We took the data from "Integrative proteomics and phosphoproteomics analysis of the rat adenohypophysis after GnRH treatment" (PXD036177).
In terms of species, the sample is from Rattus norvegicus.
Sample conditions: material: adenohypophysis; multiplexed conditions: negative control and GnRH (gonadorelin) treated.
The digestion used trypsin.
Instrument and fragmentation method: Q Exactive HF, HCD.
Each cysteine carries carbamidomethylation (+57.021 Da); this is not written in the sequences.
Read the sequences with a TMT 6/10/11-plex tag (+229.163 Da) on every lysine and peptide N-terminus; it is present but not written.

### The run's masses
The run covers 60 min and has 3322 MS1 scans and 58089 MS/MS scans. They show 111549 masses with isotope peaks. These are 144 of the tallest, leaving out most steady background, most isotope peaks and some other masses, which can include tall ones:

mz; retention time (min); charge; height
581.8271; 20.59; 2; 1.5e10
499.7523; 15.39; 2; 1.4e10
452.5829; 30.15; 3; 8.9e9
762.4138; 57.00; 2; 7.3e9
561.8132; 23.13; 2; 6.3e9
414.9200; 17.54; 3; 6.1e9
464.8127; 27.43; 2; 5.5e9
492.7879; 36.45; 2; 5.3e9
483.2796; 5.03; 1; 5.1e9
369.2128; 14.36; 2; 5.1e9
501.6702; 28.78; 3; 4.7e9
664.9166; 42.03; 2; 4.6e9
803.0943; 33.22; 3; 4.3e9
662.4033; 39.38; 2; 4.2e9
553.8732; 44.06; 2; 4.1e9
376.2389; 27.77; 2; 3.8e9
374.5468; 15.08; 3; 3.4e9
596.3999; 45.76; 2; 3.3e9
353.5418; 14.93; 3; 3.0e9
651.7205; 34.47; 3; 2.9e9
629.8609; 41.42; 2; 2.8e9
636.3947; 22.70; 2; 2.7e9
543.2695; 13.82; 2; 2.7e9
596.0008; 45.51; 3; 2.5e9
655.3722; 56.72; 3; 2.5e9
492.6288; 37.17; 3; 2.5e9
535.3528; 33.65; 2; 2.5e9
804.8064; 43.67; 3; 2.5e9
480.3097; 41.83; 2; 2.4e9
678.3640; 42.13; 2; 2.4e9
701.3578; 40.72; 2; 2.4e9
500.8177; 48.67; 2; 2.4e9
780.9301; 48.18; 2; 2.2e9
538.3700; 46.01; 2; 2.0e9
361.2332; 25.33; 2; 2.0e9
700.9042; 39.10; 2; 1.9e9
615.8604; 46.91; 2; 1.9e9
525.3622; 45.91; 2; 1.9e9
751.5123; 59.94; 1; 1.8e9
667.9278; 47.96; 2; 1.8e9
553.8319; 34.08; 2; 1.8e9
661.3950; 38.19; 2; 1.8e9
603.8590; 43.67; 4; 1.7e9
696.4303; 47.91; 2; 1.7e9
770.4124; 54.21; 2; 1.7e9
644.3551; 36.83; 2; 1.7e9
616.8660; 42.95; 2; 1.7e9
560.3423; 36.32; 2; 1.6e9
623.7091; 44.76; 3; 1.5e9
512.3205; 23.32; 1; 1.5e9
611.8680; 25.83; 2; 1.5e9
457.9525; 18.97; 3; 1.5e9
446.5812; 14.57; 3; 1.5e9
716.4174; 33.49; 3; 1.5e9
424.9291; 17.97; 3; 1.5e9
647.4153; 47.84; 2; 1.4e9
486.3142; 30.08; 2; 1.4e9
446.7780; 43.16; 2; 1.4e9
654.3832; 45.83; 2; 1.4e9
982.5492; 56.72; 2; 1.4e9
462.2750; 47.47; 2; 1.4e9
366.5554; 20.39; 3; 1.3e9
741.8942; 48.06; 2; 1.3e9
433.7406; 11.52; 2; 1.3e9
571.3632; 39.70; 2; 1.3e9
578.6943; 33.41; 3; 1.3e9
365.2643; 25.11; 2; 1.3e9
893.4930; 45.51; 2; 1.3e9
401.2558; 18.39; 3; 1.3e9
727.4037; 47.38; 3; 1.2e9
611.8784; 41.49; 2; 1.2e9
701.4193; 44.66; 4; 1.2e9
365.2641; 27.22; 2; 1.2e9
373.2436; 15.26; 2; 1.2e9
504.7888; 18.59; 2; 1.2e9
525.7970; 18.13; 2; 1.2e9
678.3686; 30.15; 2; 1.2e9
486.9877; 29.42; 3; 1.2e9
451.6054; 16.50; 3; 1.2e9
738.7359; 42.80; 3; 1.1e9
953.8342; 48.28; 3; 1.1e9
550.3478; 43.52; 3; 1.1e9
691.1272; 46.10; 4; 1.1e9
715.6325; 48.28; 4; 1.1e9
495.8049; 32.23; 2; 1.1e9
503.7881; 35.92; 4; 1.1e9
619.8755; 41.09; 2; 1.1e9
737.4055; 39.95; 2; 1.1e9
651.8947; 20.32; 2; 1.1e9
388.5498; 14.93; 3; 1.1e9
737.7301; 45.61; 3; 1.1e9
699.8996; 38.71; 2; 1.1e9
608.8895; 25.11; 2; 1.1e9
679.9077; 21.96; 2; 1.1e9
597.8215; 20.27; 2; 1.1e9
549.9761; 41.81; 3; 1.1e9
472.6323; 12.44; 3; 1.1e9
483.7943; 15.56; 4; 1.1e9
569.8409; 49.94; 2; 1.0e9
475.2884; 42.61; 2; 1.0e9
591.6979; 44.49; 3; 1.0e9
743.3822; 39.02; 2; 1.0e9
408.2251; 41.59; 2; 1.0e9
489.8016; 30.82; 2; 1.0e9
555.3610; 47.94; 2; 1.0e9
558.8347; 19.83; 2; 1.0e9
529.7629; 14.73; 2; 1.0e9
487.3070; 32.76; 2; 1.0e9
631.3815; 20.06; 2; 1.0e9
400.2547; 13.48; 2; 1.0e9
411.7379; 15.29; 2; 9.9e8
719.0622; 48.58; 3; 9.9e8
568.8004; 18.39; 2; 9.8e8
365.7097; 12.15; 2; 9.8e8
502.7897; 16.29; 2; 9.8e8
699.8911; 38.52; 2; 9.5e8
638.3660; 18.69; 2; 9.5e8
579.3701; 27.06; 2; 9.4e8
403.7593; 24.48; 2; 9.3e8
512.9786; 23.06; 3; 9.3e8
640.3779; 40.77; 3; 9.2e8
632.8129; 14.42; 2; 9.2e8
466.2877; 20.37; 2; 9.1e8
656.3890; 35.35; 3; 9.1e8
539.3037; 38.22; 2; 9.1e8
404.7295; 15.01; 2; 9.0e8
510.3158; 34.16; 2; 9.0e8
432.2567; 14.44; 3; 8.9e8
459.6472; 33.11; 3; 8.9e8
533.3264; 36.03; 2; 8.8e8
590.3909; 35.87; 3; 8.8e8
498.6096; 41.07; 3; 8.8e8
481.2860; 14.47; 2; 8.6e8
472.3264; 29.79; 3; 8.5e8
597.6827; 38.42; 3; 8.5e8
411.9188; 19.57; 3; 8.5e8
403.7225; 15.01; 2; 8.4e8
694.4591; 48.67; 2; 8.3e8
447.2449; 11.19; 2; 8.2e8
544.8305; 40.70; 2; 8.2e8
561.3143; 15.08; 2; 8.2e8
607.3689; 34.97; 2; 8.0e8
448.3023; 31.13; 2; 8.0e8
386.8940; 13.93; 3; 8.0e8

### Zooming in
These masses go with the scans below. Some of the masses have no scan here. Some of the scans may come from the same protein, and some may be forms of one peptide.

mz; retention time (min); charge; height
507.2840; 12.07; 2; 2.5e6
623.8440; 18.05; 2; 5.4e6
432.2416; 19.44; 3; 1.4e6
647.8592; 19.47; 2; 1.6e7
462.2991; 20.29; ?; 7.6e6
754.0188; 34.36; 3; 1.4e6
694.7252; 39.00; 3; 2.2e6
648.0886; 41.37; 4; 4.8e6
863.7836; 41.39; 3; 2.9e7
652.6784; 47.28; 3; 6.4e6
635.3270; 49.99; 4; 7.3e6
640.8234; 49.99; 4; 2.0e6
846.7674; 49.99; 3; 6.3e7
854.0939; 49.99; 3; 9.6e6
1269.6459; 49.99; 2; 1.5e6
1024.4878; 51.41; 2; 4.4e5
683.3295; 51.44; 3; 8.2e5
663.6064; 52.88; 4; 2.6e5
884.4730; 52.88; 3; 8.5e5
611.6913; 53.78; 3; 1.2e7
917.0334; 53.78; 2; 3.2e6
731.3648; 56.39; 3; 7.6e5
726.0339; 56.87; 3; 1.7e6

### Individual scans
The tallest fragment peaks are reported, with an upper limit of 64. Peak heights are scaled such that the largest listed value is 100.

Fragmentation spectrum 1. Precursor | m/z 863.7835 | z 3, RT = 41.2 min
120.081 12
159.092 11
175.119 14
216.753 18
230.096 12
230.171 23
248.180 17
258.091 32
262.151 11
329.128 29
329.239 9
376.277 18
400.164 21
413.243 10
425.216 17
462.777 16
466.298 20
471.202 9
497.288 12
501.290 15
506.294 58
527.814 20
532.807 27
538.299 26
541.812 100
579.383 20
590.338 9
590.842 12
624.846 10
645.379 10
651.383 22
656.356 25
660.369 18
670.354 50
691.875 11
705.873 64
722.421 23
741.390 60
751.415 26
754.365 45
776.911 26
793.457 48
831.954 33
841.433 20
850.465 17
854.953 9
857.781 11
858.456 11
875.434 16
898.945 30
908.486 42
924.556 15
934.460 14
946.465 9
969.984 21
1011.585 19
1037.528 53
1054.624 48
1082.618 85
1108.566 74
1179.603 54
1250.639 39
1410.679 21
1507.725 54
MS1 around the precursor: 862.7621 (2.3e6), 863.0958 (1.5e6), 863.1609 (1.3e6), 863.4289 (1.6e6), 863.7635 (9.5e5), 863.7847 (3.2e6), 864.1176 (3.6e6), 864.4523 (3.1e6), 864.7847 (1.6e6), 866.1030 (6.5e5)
Best match: ERPAAAVSAPCAAAEDAAILYSR (99%)
From: Bifunctional glutamate/proline--tRNA ligase (Eprs1, A0A8I6GJ92)
Fragment ions: y1 = 175.119, y2 = 262.151, y3 = 425.216, y4 = 538.299, y5 = 651.383, y6 = 722.421, y7 = 793.457, y8 = 908.486, y9 = 1037.528, y10 = 1108.566, y11 = 1179.603, y12 = 1250.639, y13 = 1410.679, y14 = 1507.725, y14^2 = 754.365, b6^2 = 413.243, b7 = 924.556, b7^2 = 462.777, b8 = 1011.585, b8^2 = 506.294, b9 = 1082.618, b9^2 = 541.812, b10^2 = 590.338, b11^2 = 670.354, b12^2 = 705.873, b13^2 = 741.390, b14^2 = 776.911, b15^2 = 841.433, b16^2 = 898.945, b17^2 = 934.460, b18^2 = 969.984, b8-18^2 = 497.288, b9-18^2 = 532.807, a9 = 1054.624, precursor-18^3 = 857.781, int PC-28 = 230.096, int PC = 258.091, int APC = 329.128, int APCA = 400.164, int PCAAA = 471.202, tag ion = 230.171, b10^2 iso1 = 590.842

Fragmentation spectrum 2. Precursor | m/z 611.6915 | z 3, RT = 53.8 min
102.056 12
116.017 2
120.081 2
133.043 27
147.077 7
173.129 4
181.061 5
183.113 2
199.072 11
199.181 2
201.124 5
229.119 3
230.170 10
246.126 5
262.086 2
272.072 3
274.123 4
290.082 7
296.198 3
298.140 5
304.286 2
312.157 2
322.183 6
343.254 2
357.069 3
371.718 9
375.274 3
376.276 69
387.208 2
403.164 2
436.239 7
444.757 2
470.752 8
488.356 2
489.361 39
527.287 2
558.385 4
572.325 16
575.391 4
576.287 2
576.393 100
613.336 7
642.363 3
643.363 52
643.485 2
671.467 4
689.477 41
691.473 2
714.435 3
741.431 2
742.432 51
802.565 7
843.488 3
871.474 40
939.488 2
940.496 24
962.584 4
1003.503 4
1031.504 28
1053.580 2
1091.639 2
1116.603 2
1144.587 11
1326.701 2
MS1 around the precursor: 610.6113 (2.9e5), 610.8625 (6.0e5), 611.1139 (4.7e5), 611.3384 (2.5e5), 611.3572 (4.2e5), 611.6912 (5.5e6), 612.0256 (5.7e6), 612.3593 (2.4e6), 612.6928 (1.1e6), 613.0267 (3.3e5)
Best match: INDAVECLLSLK (99%)
From: Bifunctional glutamate/proline--tRNA ligase (Eprs1, A0A8I6GJ92)
Fragment ions: y1 = 376.276, y2 = 489.361, y3 = 576.393, y4 = 689.477, y5 = 802.565, y6 = 962.584, y7 = 1091.639, b1 = 343.254, b3 = 572.325, b4 = 643.363, b5 = 742.432, b6 = 871.474, b7 = 1031.504, b8 = 1144.587, y3-18 = 558.385, y4-18 = 671.467, b10-18 = 1326.701, a5 = 714.435, a7 = 1003.503, int LS-28 = 173.129, int LS-18 = 183.113, int LS = 201.124, int VE = 229.119, int CL-28 = 246.126, int EC-28 = 262.086, int EC-18 = 272.072, int CL = 274.123, int EC = 290.082, int CLL = 387.208, int ECL = 403.164, imm. E = 102.056, imm. C(cam) = 133.043, tag ion = 230.170

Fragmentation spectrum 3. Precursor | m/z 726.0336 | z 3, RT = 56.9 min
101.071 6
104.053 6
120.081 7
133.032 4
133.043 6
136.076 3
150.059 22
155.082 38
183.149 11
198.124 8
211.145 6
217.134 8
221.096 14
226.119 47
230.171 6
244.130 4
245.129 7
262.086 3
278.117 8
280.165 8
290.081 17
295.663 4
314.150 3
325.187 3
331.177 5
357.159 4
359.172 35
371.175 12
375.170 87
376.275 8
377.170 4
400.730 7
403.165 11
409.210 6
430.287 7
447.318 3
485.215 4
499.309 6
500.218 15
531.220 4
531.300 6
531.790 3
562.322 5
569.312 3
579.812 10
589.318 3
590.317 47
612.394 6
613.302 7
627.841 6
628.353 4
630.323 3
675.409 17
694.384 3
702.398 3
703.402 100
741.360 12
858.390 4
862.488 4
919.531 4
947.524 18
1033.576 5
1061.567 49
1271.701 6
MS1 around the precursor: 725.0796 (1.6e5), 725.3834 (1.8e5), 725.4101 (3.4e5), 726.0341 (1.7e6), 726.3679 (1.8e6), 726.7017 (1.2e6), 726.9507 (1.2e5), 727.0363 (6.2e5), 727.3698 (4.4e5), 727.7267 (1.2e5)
Best match: SLCIPFNPLCELQPGAM (99%)
From: Bifunctional glutamate/proline--tRNA ligase (Eprs1, A0A8I6GJ92)
Fragment ions: y1 = 150.059, y2 = 221.096, y3 = 278.117, y4 = 375.170, b2 = 430.287, b3 = 590.317, b4 = 703.402, b6 = 947.524, b7 = 1061.567, b9 = 1271.701, y4-18 = 357.159, a3 = 562.322, a4 = 675.409, a6 = 919.531, a7 = 1033.576, int PG = 155.082, int IP-28 = 183.149, int QP-28 = 198.124, int IP = 211.145, int PF-28 = 217.134, int QP = 226.119, int PF = 245.129, int CE-28 = 262.086, int CE = 290.081, int NPL = 325.187, int PFN = 359.172, int CIP = 371.175, int LCE = 403.165, int NPLC = 485.215, int PLCE = 500.218, int CELQ = 531.220, int PFNPL = 569.312, int PLCEL = 613.302, int PLCELQ = 741.360, imm. Q = 101.071, imm. M = 104.053, imm. F = 120.081, imm. C(cam) = 133.043, tag ion = 230.171

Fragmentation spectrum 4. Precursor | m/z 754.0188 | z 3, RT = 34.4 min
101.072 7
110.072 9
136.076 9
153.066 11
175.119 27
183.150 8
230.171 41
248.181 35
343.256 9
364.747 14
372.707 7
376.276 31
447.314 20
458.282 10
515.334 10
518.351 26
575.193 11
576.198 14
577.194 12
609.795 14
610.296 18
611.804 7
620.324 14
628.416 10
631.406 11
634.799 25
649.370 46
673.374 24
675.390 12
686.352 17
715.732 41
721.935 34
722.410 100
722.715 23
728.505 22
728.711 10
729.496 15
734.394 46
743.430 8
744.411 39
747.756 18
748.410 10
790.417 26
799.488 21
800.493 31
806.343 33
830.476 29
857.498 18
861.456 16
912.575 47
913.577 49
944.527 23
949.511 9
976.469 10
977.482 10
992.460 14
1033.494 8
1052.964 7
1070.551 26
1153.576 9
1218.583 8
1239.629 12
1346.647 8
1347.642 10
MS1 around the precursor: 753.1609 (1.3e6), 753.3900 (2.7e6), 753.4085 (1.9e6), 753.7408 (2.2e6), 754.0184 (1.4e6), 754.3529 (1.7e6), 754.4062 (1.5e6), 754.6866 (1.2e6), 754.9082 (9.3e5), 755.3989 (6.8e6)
Best match: IDMSSNN(+0.98)GCMRDPTLYR (50%)
From: Bifunctional glutamate/proline--tRNA ligase (Eprs1, A0A8I6GJ92), if the peptide is right
Fragment ions: y1 = 175.119, y5 = 649.370, y10^2 = 634.799, b1 = 343.256, b2 = 458.282, b7 = 992.460, b12^2 = 806.343, imm. Y = 136.076, tag ion = 230.171

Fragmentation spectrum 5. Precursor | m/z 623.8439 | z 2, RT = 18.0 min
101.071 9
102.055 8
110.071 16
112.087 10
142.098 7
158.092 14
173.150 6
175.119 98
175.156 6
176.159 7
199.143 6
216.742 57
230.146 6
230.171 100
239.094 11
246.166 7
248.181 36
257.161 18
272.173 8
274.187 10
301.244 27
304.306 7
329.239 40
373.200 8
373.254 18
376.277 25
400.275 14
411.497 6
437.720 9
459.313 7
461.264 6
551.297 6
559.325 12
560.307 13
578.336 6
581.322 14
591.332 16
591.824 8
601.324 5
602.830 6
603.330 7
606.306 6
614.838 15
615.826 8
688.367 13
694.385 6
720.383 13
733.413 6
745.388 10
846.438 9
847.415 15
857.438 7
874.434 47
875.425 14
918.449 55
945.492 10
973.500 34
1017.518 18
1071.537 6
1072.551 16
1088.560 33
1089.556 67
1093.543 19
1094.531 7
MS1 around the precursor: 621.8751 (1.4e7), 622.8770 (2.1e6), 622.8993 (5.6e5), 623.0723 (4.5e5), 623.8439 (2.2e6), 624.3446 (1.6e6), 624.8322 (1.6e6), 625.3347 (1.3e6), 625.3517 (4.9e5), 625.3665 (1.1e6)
Best match: VACQGEVVR (99%)
From: Bifunctional glutamate/proline--tRNA ligase (Eprs1, A0A8I6GJ92)
Fragment ions: y1 = 175.119, y2 = 274.187, y3 = 373.254, y5 = 559.325, y7 = 847.415, y8 = 918.449, b1 = 329.239, b2 = 400.275, b3 = 560.307, b4 = 688.367, b5 = 745.388, b6 = 874.434, b7 = 973.500, y1-17 = 158.092, y2-17 = 257.161, a1 = 301.244, a6 = 846.438, precursor-18^2 = 614.838, int VV = 199.143, imm. Q = 101.071, imm. E = 102.055, imm. R-17 = 112.087, tag ion = 230.171

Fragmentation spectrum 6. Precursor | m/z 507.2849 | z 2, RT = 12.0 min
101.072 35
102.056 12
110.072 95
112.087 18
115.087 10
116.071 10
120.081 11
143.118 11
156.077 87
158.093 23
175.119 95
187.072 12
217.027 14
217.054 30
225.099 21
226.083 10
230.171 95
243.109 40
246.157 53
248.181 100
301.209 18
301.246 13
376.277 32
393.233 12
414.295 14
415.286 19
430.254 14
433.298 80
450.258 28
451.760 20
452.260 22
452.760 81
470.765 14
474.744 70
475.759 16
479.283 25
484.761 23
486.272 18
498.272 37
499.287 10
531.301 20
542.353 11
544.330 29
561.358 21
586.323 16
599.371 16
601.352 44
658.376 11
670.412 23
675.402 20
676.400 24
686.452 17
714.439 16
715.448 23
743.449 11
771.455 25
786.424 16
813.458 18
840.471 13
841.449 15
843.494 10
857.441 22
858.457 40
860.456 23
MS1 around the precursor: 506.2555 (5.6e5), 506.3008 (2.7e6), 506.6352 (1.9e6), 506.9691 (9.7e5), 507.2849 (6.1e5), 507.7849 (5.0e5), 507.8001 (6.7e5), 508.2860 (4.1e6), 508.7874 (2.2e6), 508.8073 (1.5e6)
Best match: AIQGATSH (99%)
From: Bifunctional glutamate/proline--tRNA ligase (Eprs1, A0A8I6GJ92)
Fragment ions: y1 = 156.077, y2 = 243.109, b1 = 301.209, b2 = 414.295, b3 = 542.353, b4 = 599.371, b5 = 670.412, b6 = 771.455, y2-18 = 225.099, b7-18 = 840.471, b7-17 = 841.449, precursor-18^2 = 498.272, imm. Q = 101.072, imm. H = 110.072, tag ion = 230.171

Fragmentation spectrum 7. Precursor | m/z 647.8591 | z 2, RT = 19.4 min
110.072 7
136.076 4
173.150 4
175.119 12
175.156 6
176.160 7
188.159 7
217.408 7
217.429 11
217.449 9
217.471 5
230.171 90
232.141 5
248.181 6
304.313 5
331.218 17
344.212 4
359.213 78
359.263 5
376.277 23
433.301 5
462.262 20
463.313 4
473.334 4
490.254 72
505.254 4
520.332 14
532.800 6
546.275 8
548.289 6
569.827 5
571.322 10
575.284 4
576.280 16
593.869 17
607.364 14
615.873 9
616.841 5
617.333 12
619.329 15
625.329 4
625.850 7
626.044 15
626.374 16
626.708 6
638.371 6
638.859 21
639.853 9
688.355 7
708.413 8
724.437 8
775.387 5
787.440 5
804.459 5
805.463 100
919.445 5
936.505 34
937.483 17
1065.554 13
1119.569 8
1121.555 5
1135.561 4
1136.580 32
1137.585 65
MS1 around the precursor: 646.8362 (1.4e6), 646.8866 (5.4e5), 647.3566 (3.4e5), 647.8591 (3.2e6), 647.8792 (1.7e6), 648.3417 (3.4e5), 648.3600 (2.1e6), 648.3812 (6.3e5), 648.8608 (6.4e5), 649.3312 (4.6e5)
Best match: EMPTSGSK (99%)
From: Bifunctional glutamate/proline--tRNA ligase (Eprs1, A0A8I6GJ92)
Fragment ions: y1 = 376.277, y2 = 463.313, y3 = 520.332, y4 = 607.364, y5 = 708.413, y6 = 805.463, y7 = 936.505, b1 = 359.213, b2 = 490.254, b4 = 688.355, b5 = 775.387, b7 = 919.445, a1 = 331.218, a2 = 462.262, precursor-18^2 = 638.859, tag ion = 230.171

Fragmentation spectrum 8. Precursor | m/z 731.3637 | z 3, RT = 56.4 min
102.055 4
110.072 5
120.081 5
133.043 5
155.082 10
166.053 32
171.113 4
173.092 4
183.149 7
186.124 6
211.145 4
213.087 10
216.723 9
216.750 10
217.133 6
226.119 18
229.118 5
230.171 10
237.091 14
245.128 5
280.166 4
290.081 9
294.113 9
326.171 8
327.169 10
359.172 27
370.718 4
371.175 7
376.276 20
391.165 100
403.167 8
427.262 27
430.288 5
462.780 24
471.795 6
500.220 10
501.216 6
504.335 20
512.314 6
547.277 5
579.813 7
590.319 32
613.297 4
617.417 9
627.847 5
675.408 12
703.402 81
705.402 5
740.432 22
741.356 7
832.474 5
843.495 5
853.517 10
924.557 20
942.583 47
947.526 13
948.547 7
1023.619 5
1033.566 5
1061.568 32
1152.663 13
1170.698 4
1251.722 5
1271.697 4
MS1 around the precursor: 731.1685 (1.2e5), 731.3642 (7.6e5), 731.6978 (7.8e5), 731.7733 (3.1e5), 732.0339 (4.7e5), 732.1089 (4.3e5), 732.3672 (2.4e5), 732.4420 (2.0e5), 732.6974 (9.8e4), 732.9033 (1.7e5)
Relative to scan 3, the neutral mass is about 15.99 Da heavier. Shared peaks include that scan's b2, b3, b4, b6, b7 and b9. Shifted by that mass: scan 3's y1 to 166.053, y2 to 237.091, y3 to 294.113, y4 to 391.165.
Best match: SLCIPFNPLCELQPGAM(+15.99) (99%)
From: Bifunctional glutamate/proline--tRNA ligase (Eprs1, A0A8I6GJ92)
Fragment ions: y1 = 166.053, y2 = 237.091, y3 = 294.113, y4 = 391.165, b2 = 430.288, b3 = 590.319, b4 = 703.402, b6 = 947.526, b7 = 1061.568, b9 = 1271.697, y2-64 = 173.092, y4-64 = 327.169, a4 = 675.408, a7 = 1033.566, int PGA = 226.119, int PFN = 359.172, int CIP = 371.175, int LCE = 403.167, int PLCE = 500.220, imm. E = 102.055, imm. F = 120.081, imm. C(cam) = 133.043, tag ion = 230.171

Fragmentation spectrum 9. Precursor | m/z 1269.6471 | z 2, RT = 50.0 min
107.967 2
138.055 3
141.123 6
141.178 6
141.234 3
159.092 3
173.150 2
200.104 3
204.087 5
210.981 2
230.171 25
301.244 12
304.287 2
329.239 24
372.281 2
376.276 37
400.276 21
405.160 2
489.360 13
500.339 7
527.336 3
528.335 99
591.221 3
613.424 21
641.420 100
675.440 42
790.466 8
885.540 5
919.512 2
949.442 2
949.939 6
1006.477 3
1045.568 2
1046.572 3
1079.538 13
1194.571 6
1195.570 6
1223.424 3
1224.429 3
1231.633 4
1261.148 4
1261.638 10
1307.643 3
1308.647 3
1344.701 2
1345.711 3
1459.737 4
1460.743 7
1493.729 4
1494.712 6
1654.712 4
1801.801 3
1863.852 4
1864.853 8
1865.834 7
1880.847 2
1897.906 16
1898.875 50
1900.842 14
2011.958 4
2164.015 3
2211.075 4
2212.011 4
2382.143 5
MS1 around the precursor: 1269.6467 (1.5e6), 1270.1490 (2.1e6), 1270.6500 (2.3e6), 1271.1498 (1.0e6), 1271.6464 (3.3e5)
Best match: VAQIPFCGEIDCEDWIK (99%)
From: Bifunctional glutamate/proline--tRNA ligase (Eprs1, A0A8I6GJ92)
Fragment ions: y1 = 376.276, y2 = 489.360, y3 = 675.440, y4 = 790.466, y5 = 919.512, y6 = 1079.538, y7 = 1194.571, y8 = 1307.643, y10 = 1493.729, y13^2 = 949.442, b1 = 329.239, b2 = 400.276, b3 = 528.335, b4 = 641.420, b6 = 885.540, b7 = 1045.568, b9 = 1231.633, b11 = 1459.737, b14 = 1863.852, y13-17 = 1880.847, a1 = 301.244, a2 = 372.281, a3 = 500.339, a4 = 613.424, int AQ = 200.104, int PFC = 405.160, int PFCGE = 591.221, imm. W = 159.092, tag ion = 230.171, y7 iso1 = 1195.570, y8 iso1 = 1308.647, b11 iso1 = 1460.743, b14 iso1 = 1864.853

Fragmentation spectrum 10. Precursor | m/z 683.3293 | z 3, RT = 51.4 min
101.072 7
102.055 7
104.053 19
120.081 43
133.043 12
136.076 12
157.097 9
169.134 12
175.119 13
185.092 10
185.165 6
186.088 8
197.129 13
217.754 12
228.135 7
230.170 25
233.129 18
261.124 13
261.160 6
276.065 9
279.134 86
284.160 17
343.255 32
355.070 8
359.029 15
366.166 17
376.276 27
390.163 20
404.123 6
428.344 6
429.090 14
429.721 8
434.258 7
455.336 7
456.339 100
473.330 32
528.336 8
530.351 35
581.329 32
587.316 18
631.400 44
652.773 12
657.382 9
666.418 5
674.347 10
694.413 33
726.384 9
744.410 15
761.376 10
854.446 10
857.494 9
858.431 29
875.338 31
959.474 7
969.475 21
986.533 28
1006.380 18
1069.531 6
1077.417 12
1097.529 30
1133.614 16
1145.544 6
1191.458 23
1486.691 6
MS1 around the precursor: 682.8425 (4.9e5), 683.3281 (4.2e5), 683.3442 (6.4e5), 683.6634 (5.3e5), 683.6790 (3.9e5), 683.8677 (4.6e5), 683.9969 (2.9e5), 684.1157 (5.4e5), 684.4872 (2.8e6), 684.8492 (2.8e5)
Best match: GFFICDQPYEPVSPY (99%)
From: Bifunctional glutamate/proline--tRNA ligase (Eprs1, A0A8I6GJ92)
Fragment ions: y2 = 279.134, y3 = 366.166, b2 = 434.258, b3 = 581.329, b4 = 694.413, b5 = 854.446, b6 = 969.475, b7 = 1097.529, b10 = 1486.691, y2-18 = 261.124, a4 = 666.418, a7 = 1069.531, int PVS = 284.160, int PYE = 390.163, int CDQ = 404.123, imm. Q = 101.072, imm. E = 102.055, imm. F = 120.081, imm. C(cam) = 133.043, imm. Y = 136.076, tag ion = 230.170

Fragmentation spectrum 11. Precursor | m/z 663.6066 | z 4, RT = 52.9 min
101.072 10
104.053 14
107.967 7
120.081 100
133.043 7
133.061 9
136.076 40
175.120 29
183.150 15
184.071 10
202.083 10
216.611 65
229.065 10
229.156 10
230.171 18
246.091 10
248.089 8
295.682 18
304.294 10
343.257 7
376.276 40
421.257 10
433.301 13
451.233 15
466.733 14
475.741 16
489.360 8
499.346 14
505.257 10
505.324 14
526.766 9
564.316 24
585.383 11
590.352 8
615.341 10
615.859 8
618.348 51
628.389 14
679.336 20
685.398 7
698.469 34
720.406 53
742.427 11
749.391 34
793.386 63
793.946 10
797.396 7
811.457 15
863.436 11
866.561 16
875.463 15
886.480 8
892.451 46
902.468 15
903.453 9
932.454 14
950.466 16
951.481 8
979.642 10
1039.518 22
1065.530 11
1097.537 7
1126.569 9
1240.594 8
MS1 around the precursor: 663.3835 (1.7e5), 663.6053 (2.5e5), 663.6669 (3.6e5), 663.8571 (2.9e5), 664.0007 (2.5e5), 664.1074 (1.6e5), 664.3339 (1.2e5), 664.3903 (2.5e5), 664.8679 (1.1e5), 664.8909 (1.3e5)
Best match: LGVENCYFPIFVSQGALEK + a sodium ion in place of a proton (+21.982 Da) (site open) (90%)
From: Bifunctional glutamate/proline--tRNA ligase (Eprs1, A0A8I6GJ92)
Fragment ions: y1 = 376.276, y9^2 = 615.341, y11^2 = 720.406, y12^2 = 793.946, y13^2 = 875.463, y17^2 = 1126.569, b1 = 343.257, b3 = 499.346, b4 = 628.389, b5 = 742.427, b6 = 902.468, b7 = 1065.530, imm. Q = 101.072, imm. F = 120.081, imm. C(cam) = 133.043, imm. Y = 136.076, tag ion = 230.171

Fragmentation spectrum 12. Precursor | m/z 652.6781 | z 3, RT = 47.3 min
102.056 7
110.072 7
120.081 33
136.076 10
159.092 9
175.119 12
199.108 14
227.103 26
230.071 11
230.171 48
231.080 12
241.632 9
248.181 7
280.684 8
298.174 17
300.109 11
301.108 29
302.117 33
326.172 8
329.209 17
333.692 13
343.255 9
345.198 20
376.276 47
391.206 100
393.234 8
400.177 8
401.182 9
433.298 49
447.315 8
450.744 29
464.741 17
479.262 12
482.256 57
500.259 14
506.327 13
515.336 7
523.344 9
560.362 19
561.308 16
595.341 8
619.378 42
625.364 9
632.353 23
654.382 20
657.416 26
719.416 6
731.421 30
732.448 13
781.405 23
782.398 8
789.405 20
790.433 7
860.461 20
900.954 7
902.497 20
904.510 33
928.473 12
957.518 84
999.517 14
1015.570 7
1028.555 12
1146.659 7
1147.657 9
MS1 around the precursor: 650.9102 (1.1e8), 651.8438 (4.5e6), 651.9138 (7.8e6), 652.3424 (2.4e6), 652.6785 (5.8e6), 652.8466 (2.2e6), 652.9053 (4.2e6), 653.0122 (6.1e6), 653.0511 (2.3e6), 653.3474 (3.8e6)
Best match: N(+0.98)HIADFAPEVAWVTR (99%)
From: Bifunctional glutamate/proline--tRNA ligase (Eprs1, A0A8I6GJ92)
Fragment ions: y1 = 175.119, y5 = 632.353, y6 = 731.421, y7 = 860.461, y8 = 957.518, y8^2 = 479.262, y9 = 1028.555, b1 = 345.198, b2 = 482.256, b2^2 = 241.632, b3 = 595.341, b3^2 = 298.174, b4^2 = 333.692, b5 = 781.405, b5^2 = 391.206, b6 = 928.473, b6^2 = 464.741, b7 = 999.517, b7^2 = 500.259, b12-18^2 = 782.398, int PE-28 = 199.108, int PE = 227.103, int PEV = 326.172, imm. E = 102.056, imm. H = 110.072, imm. F = 120.081, imm. W = 159.092, tag ion = 230.171

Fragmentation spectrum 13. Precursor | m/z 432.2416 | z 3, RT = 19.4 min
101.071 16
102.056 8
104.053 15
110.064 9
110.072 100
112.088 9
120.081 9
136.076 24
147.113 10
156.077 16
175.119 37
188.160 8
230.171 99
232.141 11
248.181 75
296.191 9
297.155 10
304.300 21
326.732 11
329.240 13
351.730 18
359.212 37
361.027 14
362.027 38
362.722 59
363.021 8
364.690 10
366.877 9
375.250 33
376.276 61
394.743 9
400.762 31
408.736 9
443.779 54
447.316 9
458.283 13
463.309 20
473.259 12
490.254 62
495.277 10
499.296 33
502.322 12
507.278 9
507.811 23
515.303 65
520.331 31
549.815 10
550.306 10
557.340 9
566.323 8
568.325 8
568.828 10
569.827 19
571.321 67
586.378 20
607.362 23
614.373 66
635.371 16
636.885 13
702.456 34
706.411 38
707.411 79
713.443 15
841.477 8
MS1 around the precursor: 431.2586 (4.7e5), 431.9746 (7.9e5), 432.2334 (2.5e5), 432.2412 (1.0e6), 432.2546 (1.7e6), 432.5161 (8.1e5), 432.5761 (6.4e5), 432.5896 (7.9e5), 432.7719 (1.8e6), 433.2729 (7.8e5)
The same neutral mass as scan 7, at another charge and at about the same time. Shared peaks include scan 7's b1, b2, y1, y2, y3 and y4.
Best match: EMPTSGSK (99%)
From: Bifunctional glutamate/proline--tRNA ligase (Eprs1, A0A8I6GJ92)
Fragment ions: y1 = 376.276, y2 = 463.309, y3 = 520.331, y4 = 607.362, b1 = 359.212, b2 = 490.254, y3-18 = 502.322, imm. E = 102.056, imm. M = 104.053, tag ion = 230.171

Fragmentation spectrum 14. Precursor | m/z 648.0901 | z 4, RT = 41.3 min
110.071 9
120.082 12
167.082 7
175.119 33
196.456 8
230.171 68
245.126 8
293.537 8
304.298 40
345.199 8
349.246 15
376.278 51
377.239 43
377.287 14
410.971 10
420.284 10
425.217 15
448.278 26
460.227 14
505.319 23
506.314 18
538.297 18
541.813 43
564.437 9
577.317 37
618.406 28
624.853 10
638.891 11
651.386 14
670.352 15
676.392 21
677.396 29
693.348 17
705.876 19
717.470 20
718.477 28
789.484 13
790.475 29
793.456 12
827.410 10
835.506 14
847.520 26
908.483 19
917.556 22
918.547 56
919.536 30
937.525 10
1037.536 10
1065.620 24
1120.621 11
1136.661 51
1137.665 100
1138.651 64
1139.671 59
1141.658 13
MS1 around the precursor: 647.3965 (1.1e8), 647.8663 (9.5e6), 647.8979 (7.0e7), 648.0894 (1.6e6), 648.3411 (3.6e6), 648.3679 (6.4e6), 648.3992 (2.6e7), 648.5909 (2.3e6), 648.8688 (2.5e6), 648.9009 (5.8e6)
The same neutral mass as scan 1, in a different charge state and at about the same time. Recurring here: that scan's b12^2, y1, y3, y4, y5, y7, y8 and y9.
Best match: ERPAAAVSAPCAAAEDAAILYSR (90%)
From: Bifunctional glutamate/proline--tRNA ligase (Eprs1, A0A8I6GJ92)
Fragment ions: y1 = 175.119, y3 = 425.217, y4 = 538.297, y5 = 651.386, y7 = 793.456, y8 = 908.483, y9 = 1037.536, b9^2 = 541.813, b11^2 = 670.352, b12^2 = 705.876, y2-17 = 245.126, tag ion = 230.171

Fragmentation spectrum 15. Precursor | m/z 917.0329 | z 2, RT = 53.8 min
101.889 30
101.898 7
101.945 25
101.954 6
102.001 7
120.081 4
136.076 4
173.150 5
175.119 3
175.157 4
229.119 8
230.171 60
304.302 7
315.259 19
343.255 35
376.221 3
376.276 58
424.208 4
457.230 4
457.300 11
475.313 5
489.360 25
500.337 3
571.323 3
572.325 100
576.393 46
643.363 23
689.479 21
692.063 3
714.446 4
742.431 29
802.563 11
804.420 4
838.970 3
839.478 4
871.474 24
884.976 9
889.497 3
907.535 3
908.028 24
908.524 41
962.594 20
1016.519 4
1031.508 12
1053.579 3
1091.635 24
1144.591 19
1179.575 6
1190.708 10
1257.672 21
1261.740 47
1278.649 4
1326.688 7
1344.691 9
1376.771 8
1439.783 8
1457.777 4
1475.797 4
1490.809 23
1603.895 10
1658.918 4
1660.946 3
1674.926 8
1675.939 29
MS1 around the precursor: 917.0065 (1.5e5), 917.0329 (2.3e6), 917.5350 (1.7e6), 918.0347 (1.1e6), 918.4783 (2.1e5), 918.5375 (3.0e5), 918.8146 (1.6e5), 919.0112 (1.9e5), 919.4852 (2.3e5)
Same neutral mass as scan 2, at another charge and at about the same time. Recurring here: scan 2's b8, y1, y2, y3, y4, y5, y6 and y7.
Best match: INDAVECLLSLK (99%)
From: Bifunctional glutamate/proline--tRNA ligase (Eprs1, A0A8I6GJ92)
Fragment ions: y1 = 376.276, y2 = 489.360, y3 = 576.393, y4 = 689.479, y5 = 802.563, y6 = 962.594, y7 = 1091.635, y8 = 1190.708, y9 = 1261.740, y10 = 1376.771, y11 = 1490.809, b1 = 343.255, b2 = 457.300, b3 = 572.325, b4 = 643.363, b5 = 742.431, b6 = 871.474, b7 = 1031.508, b8 = 1144.591, b9 = 1257.672, b11 = 1457.777, b10-18 = 1326.688, b11-18 = 1439.783, a1 = 315.259, precursor-18^2 = 908.028, precursor-17^2 = 908.524, int VE = 229.119, tag ion = 230.171

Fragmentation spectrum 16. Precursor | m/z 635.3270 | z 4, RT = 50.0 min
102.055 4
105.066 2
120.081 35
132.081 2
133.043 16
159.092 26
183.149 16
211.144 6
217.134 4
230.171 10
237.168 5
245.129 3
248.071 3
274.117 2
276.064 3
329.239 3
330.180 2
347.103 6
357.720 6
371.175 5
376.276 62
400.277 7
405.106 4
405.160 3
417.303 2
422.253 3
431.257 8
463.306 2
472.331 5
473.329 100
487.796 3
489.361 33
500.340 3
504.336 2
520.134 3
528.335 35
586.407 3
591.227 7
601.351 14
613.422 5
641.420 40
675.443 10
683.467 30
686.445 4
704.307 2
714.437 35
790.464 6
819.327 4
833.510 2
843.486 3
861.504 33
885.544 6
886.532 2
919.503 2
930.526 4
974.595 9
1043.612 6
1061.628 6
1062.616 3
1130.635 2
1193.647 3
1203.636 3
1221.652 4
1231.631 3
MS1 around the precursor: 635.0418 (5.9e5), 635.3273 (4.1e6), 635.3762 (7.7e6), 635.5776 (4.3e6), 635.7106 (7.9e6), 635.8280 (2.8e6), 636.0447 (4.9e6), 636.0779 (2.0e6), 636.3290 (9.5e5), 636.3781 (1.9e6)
Same neutral mass as scan 9, at another charge and at about the same time. Shared peaks include scan 9's b4, b6, b9, y1, y2, y3, y4 and y5.
Best match: VAQIPFCGEIDCEDWIK (99%)
From: Bifunctional glutamate/proline--tRNA ligase (Eprs1, A0A8I6GJ92)
Fragment ions: y1 = 376.276, y2 = 489.361, y3 = 675.443, y4 = 790.464, y5 = 919.503, b1 = 329.239, b2 = 400.277, b3 = 528.335, b4 = 641.420, b6 = 885.544, b9 = 1231.631, y2-17 = 472.331, a3 = 500.340, a4 = 613.422, a9 = 1203.636, int IP-28 = 183.149, int IP = 211.144, int PF-28 = 217.134, int PF = 245.129, int DC-28 = 248.071, int DC = 276.064, int CGE = 347.103, int DCE = 405.106, int PFC = 405.160, int DCED = 520.134, int PFCGE = 591.227, int PFCGEI = 704.307, imm. E = 102.055, imm. F = 120.081, imm. C(cam) = 133.043, imm. W = 159.092, tag ion = 230.171

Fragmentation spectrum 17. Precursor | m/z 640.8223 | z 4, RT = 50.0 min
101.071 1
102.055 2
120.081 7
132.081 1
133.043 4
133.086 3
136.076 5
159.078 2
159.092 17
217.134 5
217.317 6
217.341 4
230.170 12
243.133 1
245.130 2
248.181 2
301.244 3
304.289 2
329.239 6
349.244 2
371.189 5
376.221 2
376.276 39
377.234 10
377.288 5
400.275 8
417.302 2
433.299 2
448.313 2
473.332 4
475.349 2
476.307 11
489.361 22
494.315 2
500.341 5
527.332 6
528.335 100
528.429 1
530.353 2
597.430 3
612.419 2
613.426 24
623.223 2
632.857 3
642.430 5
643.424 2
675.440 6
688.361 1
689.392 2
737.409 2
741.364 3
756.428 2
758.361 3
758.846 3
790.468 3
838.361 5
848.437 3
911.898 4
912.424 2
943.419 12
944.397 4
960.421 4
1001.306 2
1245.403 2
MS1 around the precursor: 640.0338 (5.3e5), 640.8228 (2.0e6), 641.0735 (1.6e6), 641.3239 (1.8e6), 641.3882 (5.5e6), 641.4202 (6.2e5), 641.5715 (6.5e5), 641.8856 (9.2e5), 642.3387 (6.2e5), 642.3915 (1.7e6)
Compared with scan 9, the neutral mass is about 21.98 Da heavier. Recurring here: that scan's b1, b2, b3, y1, y2, y3 and y4. Shifted by that mass, divided by the ion's charge: scan 9's y13^2 to 960.421.
Best match: VAQIPFCGEIDCEDWIK + a sodium ion in place of a proton (+21.982 Da) (site open) (90%)
From: Bifunctional glutamate/proline--tRNA ligase (Eprs1, A0A8I6GJ92)
Fragment ions: y1 = 376.276, y2 = 489.361, y3 = 675.440, y4 = 790.468, y10^2 = 758.361, y11^2 = 838.361, y12^2 = 911.898, y13^2 = 960.421, b1 = 329.239, b2 = 400.275, b3 = 528.335, a1 = 301.244, a3 = 500.341, int PF-28 = 217.134, int PF = 245.130, imm. Q = 101.071, imm. E = 102.055, imm. F = 120.081, imm. C(cam) = 133.043, imm. W = 159.092, tag ion = 230.170

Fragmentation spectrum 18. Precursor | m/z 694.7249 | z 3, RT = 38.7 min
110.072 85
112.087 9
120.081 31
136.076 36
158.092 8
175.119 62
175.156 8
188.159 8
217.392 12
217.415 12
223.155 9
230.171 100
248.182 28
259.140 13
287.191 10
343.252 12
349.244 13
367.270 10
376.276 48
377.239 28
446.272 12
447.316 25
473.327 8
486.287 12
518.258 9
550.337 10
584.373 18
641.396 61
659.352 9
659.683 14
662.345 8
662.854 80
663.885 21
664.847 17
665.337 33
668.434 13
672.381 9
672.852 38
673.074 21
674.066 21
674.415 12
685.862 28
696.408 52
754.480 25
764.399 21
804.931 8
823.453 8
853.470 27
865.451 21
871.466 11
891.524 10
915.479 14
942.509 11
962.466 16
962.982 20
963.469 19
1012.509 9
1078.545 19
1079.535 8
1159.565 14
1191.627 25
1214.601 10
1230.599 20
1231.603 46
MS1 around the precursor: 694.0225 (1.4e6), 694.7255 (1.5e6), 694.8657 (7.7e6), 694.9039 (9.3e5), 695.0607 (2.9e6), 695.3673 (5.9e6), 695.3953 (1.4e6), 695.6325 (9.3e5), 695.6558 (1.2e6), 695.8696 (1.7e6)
Best match: FPPEASGYLHIGHAK (99%)
From: Bifunctional glutamate/proline--tRNA ligase (Eprs1, A0A8I6GJ92)
Fragment ions: y1 = 376.276, y2 = 447.316, y3 = 584.373, y4 = 641.396, y5 = 754.480, y6^2 = 446.272, y13^2 = 804.931, y14^2 = 853.470, b1 = 377.239, b7 = 915.479, b8 = 1078.545, b9 = 1191.627, b10^2 = 664.847, a1 = 349.244, imm. H = 110.072, imm. F = 120.081, imm. Y = 136.076, tag ion = 230.171

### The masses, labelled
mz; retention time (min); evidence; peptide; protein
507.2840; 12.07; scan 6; AIQGATSH; Eprs1
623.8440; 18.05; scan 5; VACQGEVVR; Eprs1
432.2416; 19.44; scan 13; EMPTSGSK; Eprs1
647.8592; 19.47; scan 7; EMPTSGSK; Eprs1
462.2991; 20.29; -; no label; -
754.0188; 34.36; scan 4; IDMSSNN(+0.98)GCMRDPTLYR (only a guess); Eprs1, if the peptide is right
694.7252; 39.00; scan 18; FPPEASGYLHIGHAK; Eprs1
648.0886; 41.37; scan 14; ERPAAAVSAPCAAAEDAAILYSR; Eprs1
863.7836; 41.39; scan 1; ERPAAAVSAPCAAAEDAAILYSR; Eprs1
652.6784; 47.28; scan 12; N(+0.98)HIADFAPEVAWVTR; Eprs1
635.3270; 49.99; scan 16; VAQIPFCGEIDCEDWIK; Eprs1
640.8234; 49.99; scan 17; VAQIPFCGEIDCEDWIK with a sodium ion in place of a proton (+21.982 Da); the site is not settled; Eprs1
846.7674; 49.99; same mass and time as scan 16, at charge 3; VAQIPFCGEIDCEDWIK; Eprs1
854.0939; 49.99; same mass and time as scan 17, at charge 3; VAQIPFCGEIDCEDWIK plus a sodium ion in place of a proton (+21.982 Da), site not determined; Eprs1
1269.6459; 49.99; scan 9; VAQIPFCGEIDCEDWIK; Eprs1
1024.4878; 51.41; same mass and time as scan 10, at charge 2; GFFICDQPYEPVSPY; Eprs1
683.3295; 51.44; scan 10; GFFICDQPYEPVSPY; Eprs1
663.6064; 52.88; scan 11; LGVENCYFPIFVSQGALEK + a sodium ion in place of a proton (+21.982 Da) (site open); Eprs1
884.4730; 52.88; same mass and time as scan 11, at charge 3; LGVENCYFPIFVSQGALEK with a sodium ion in place of a proton (+21.982 Da) (unlocalised); Eprs1
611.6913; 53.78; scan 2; INDAVECLLSLK; Eprs1
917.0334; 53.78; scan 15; INDAVECLLSLK; Eprs1
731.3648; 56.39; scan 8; SLCIPFNPLCELQPGAM(+15.99); Eprs1
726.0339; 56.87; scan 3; SLCIPFNPLCELQPGAM; Eprs1

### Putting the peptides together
- Scans 1, 2, 3, 5, 6, 7, 8, 9, 10, 11, 12, 13, 14, 15, 16, 17 and 18: 11 peptides of Bifunctional glutamate/proline--tRNA ligase (Eprs1, A0A8I6GJ92). These scans cover residues 202-216, 683-697, 716-723, 741-763, 857-868, 915-923, 1078-1096, 1099-1113, 1242-1249, 1449-1465 and 1485-1501 of its 1519 residues. Scan 4 may belong here too.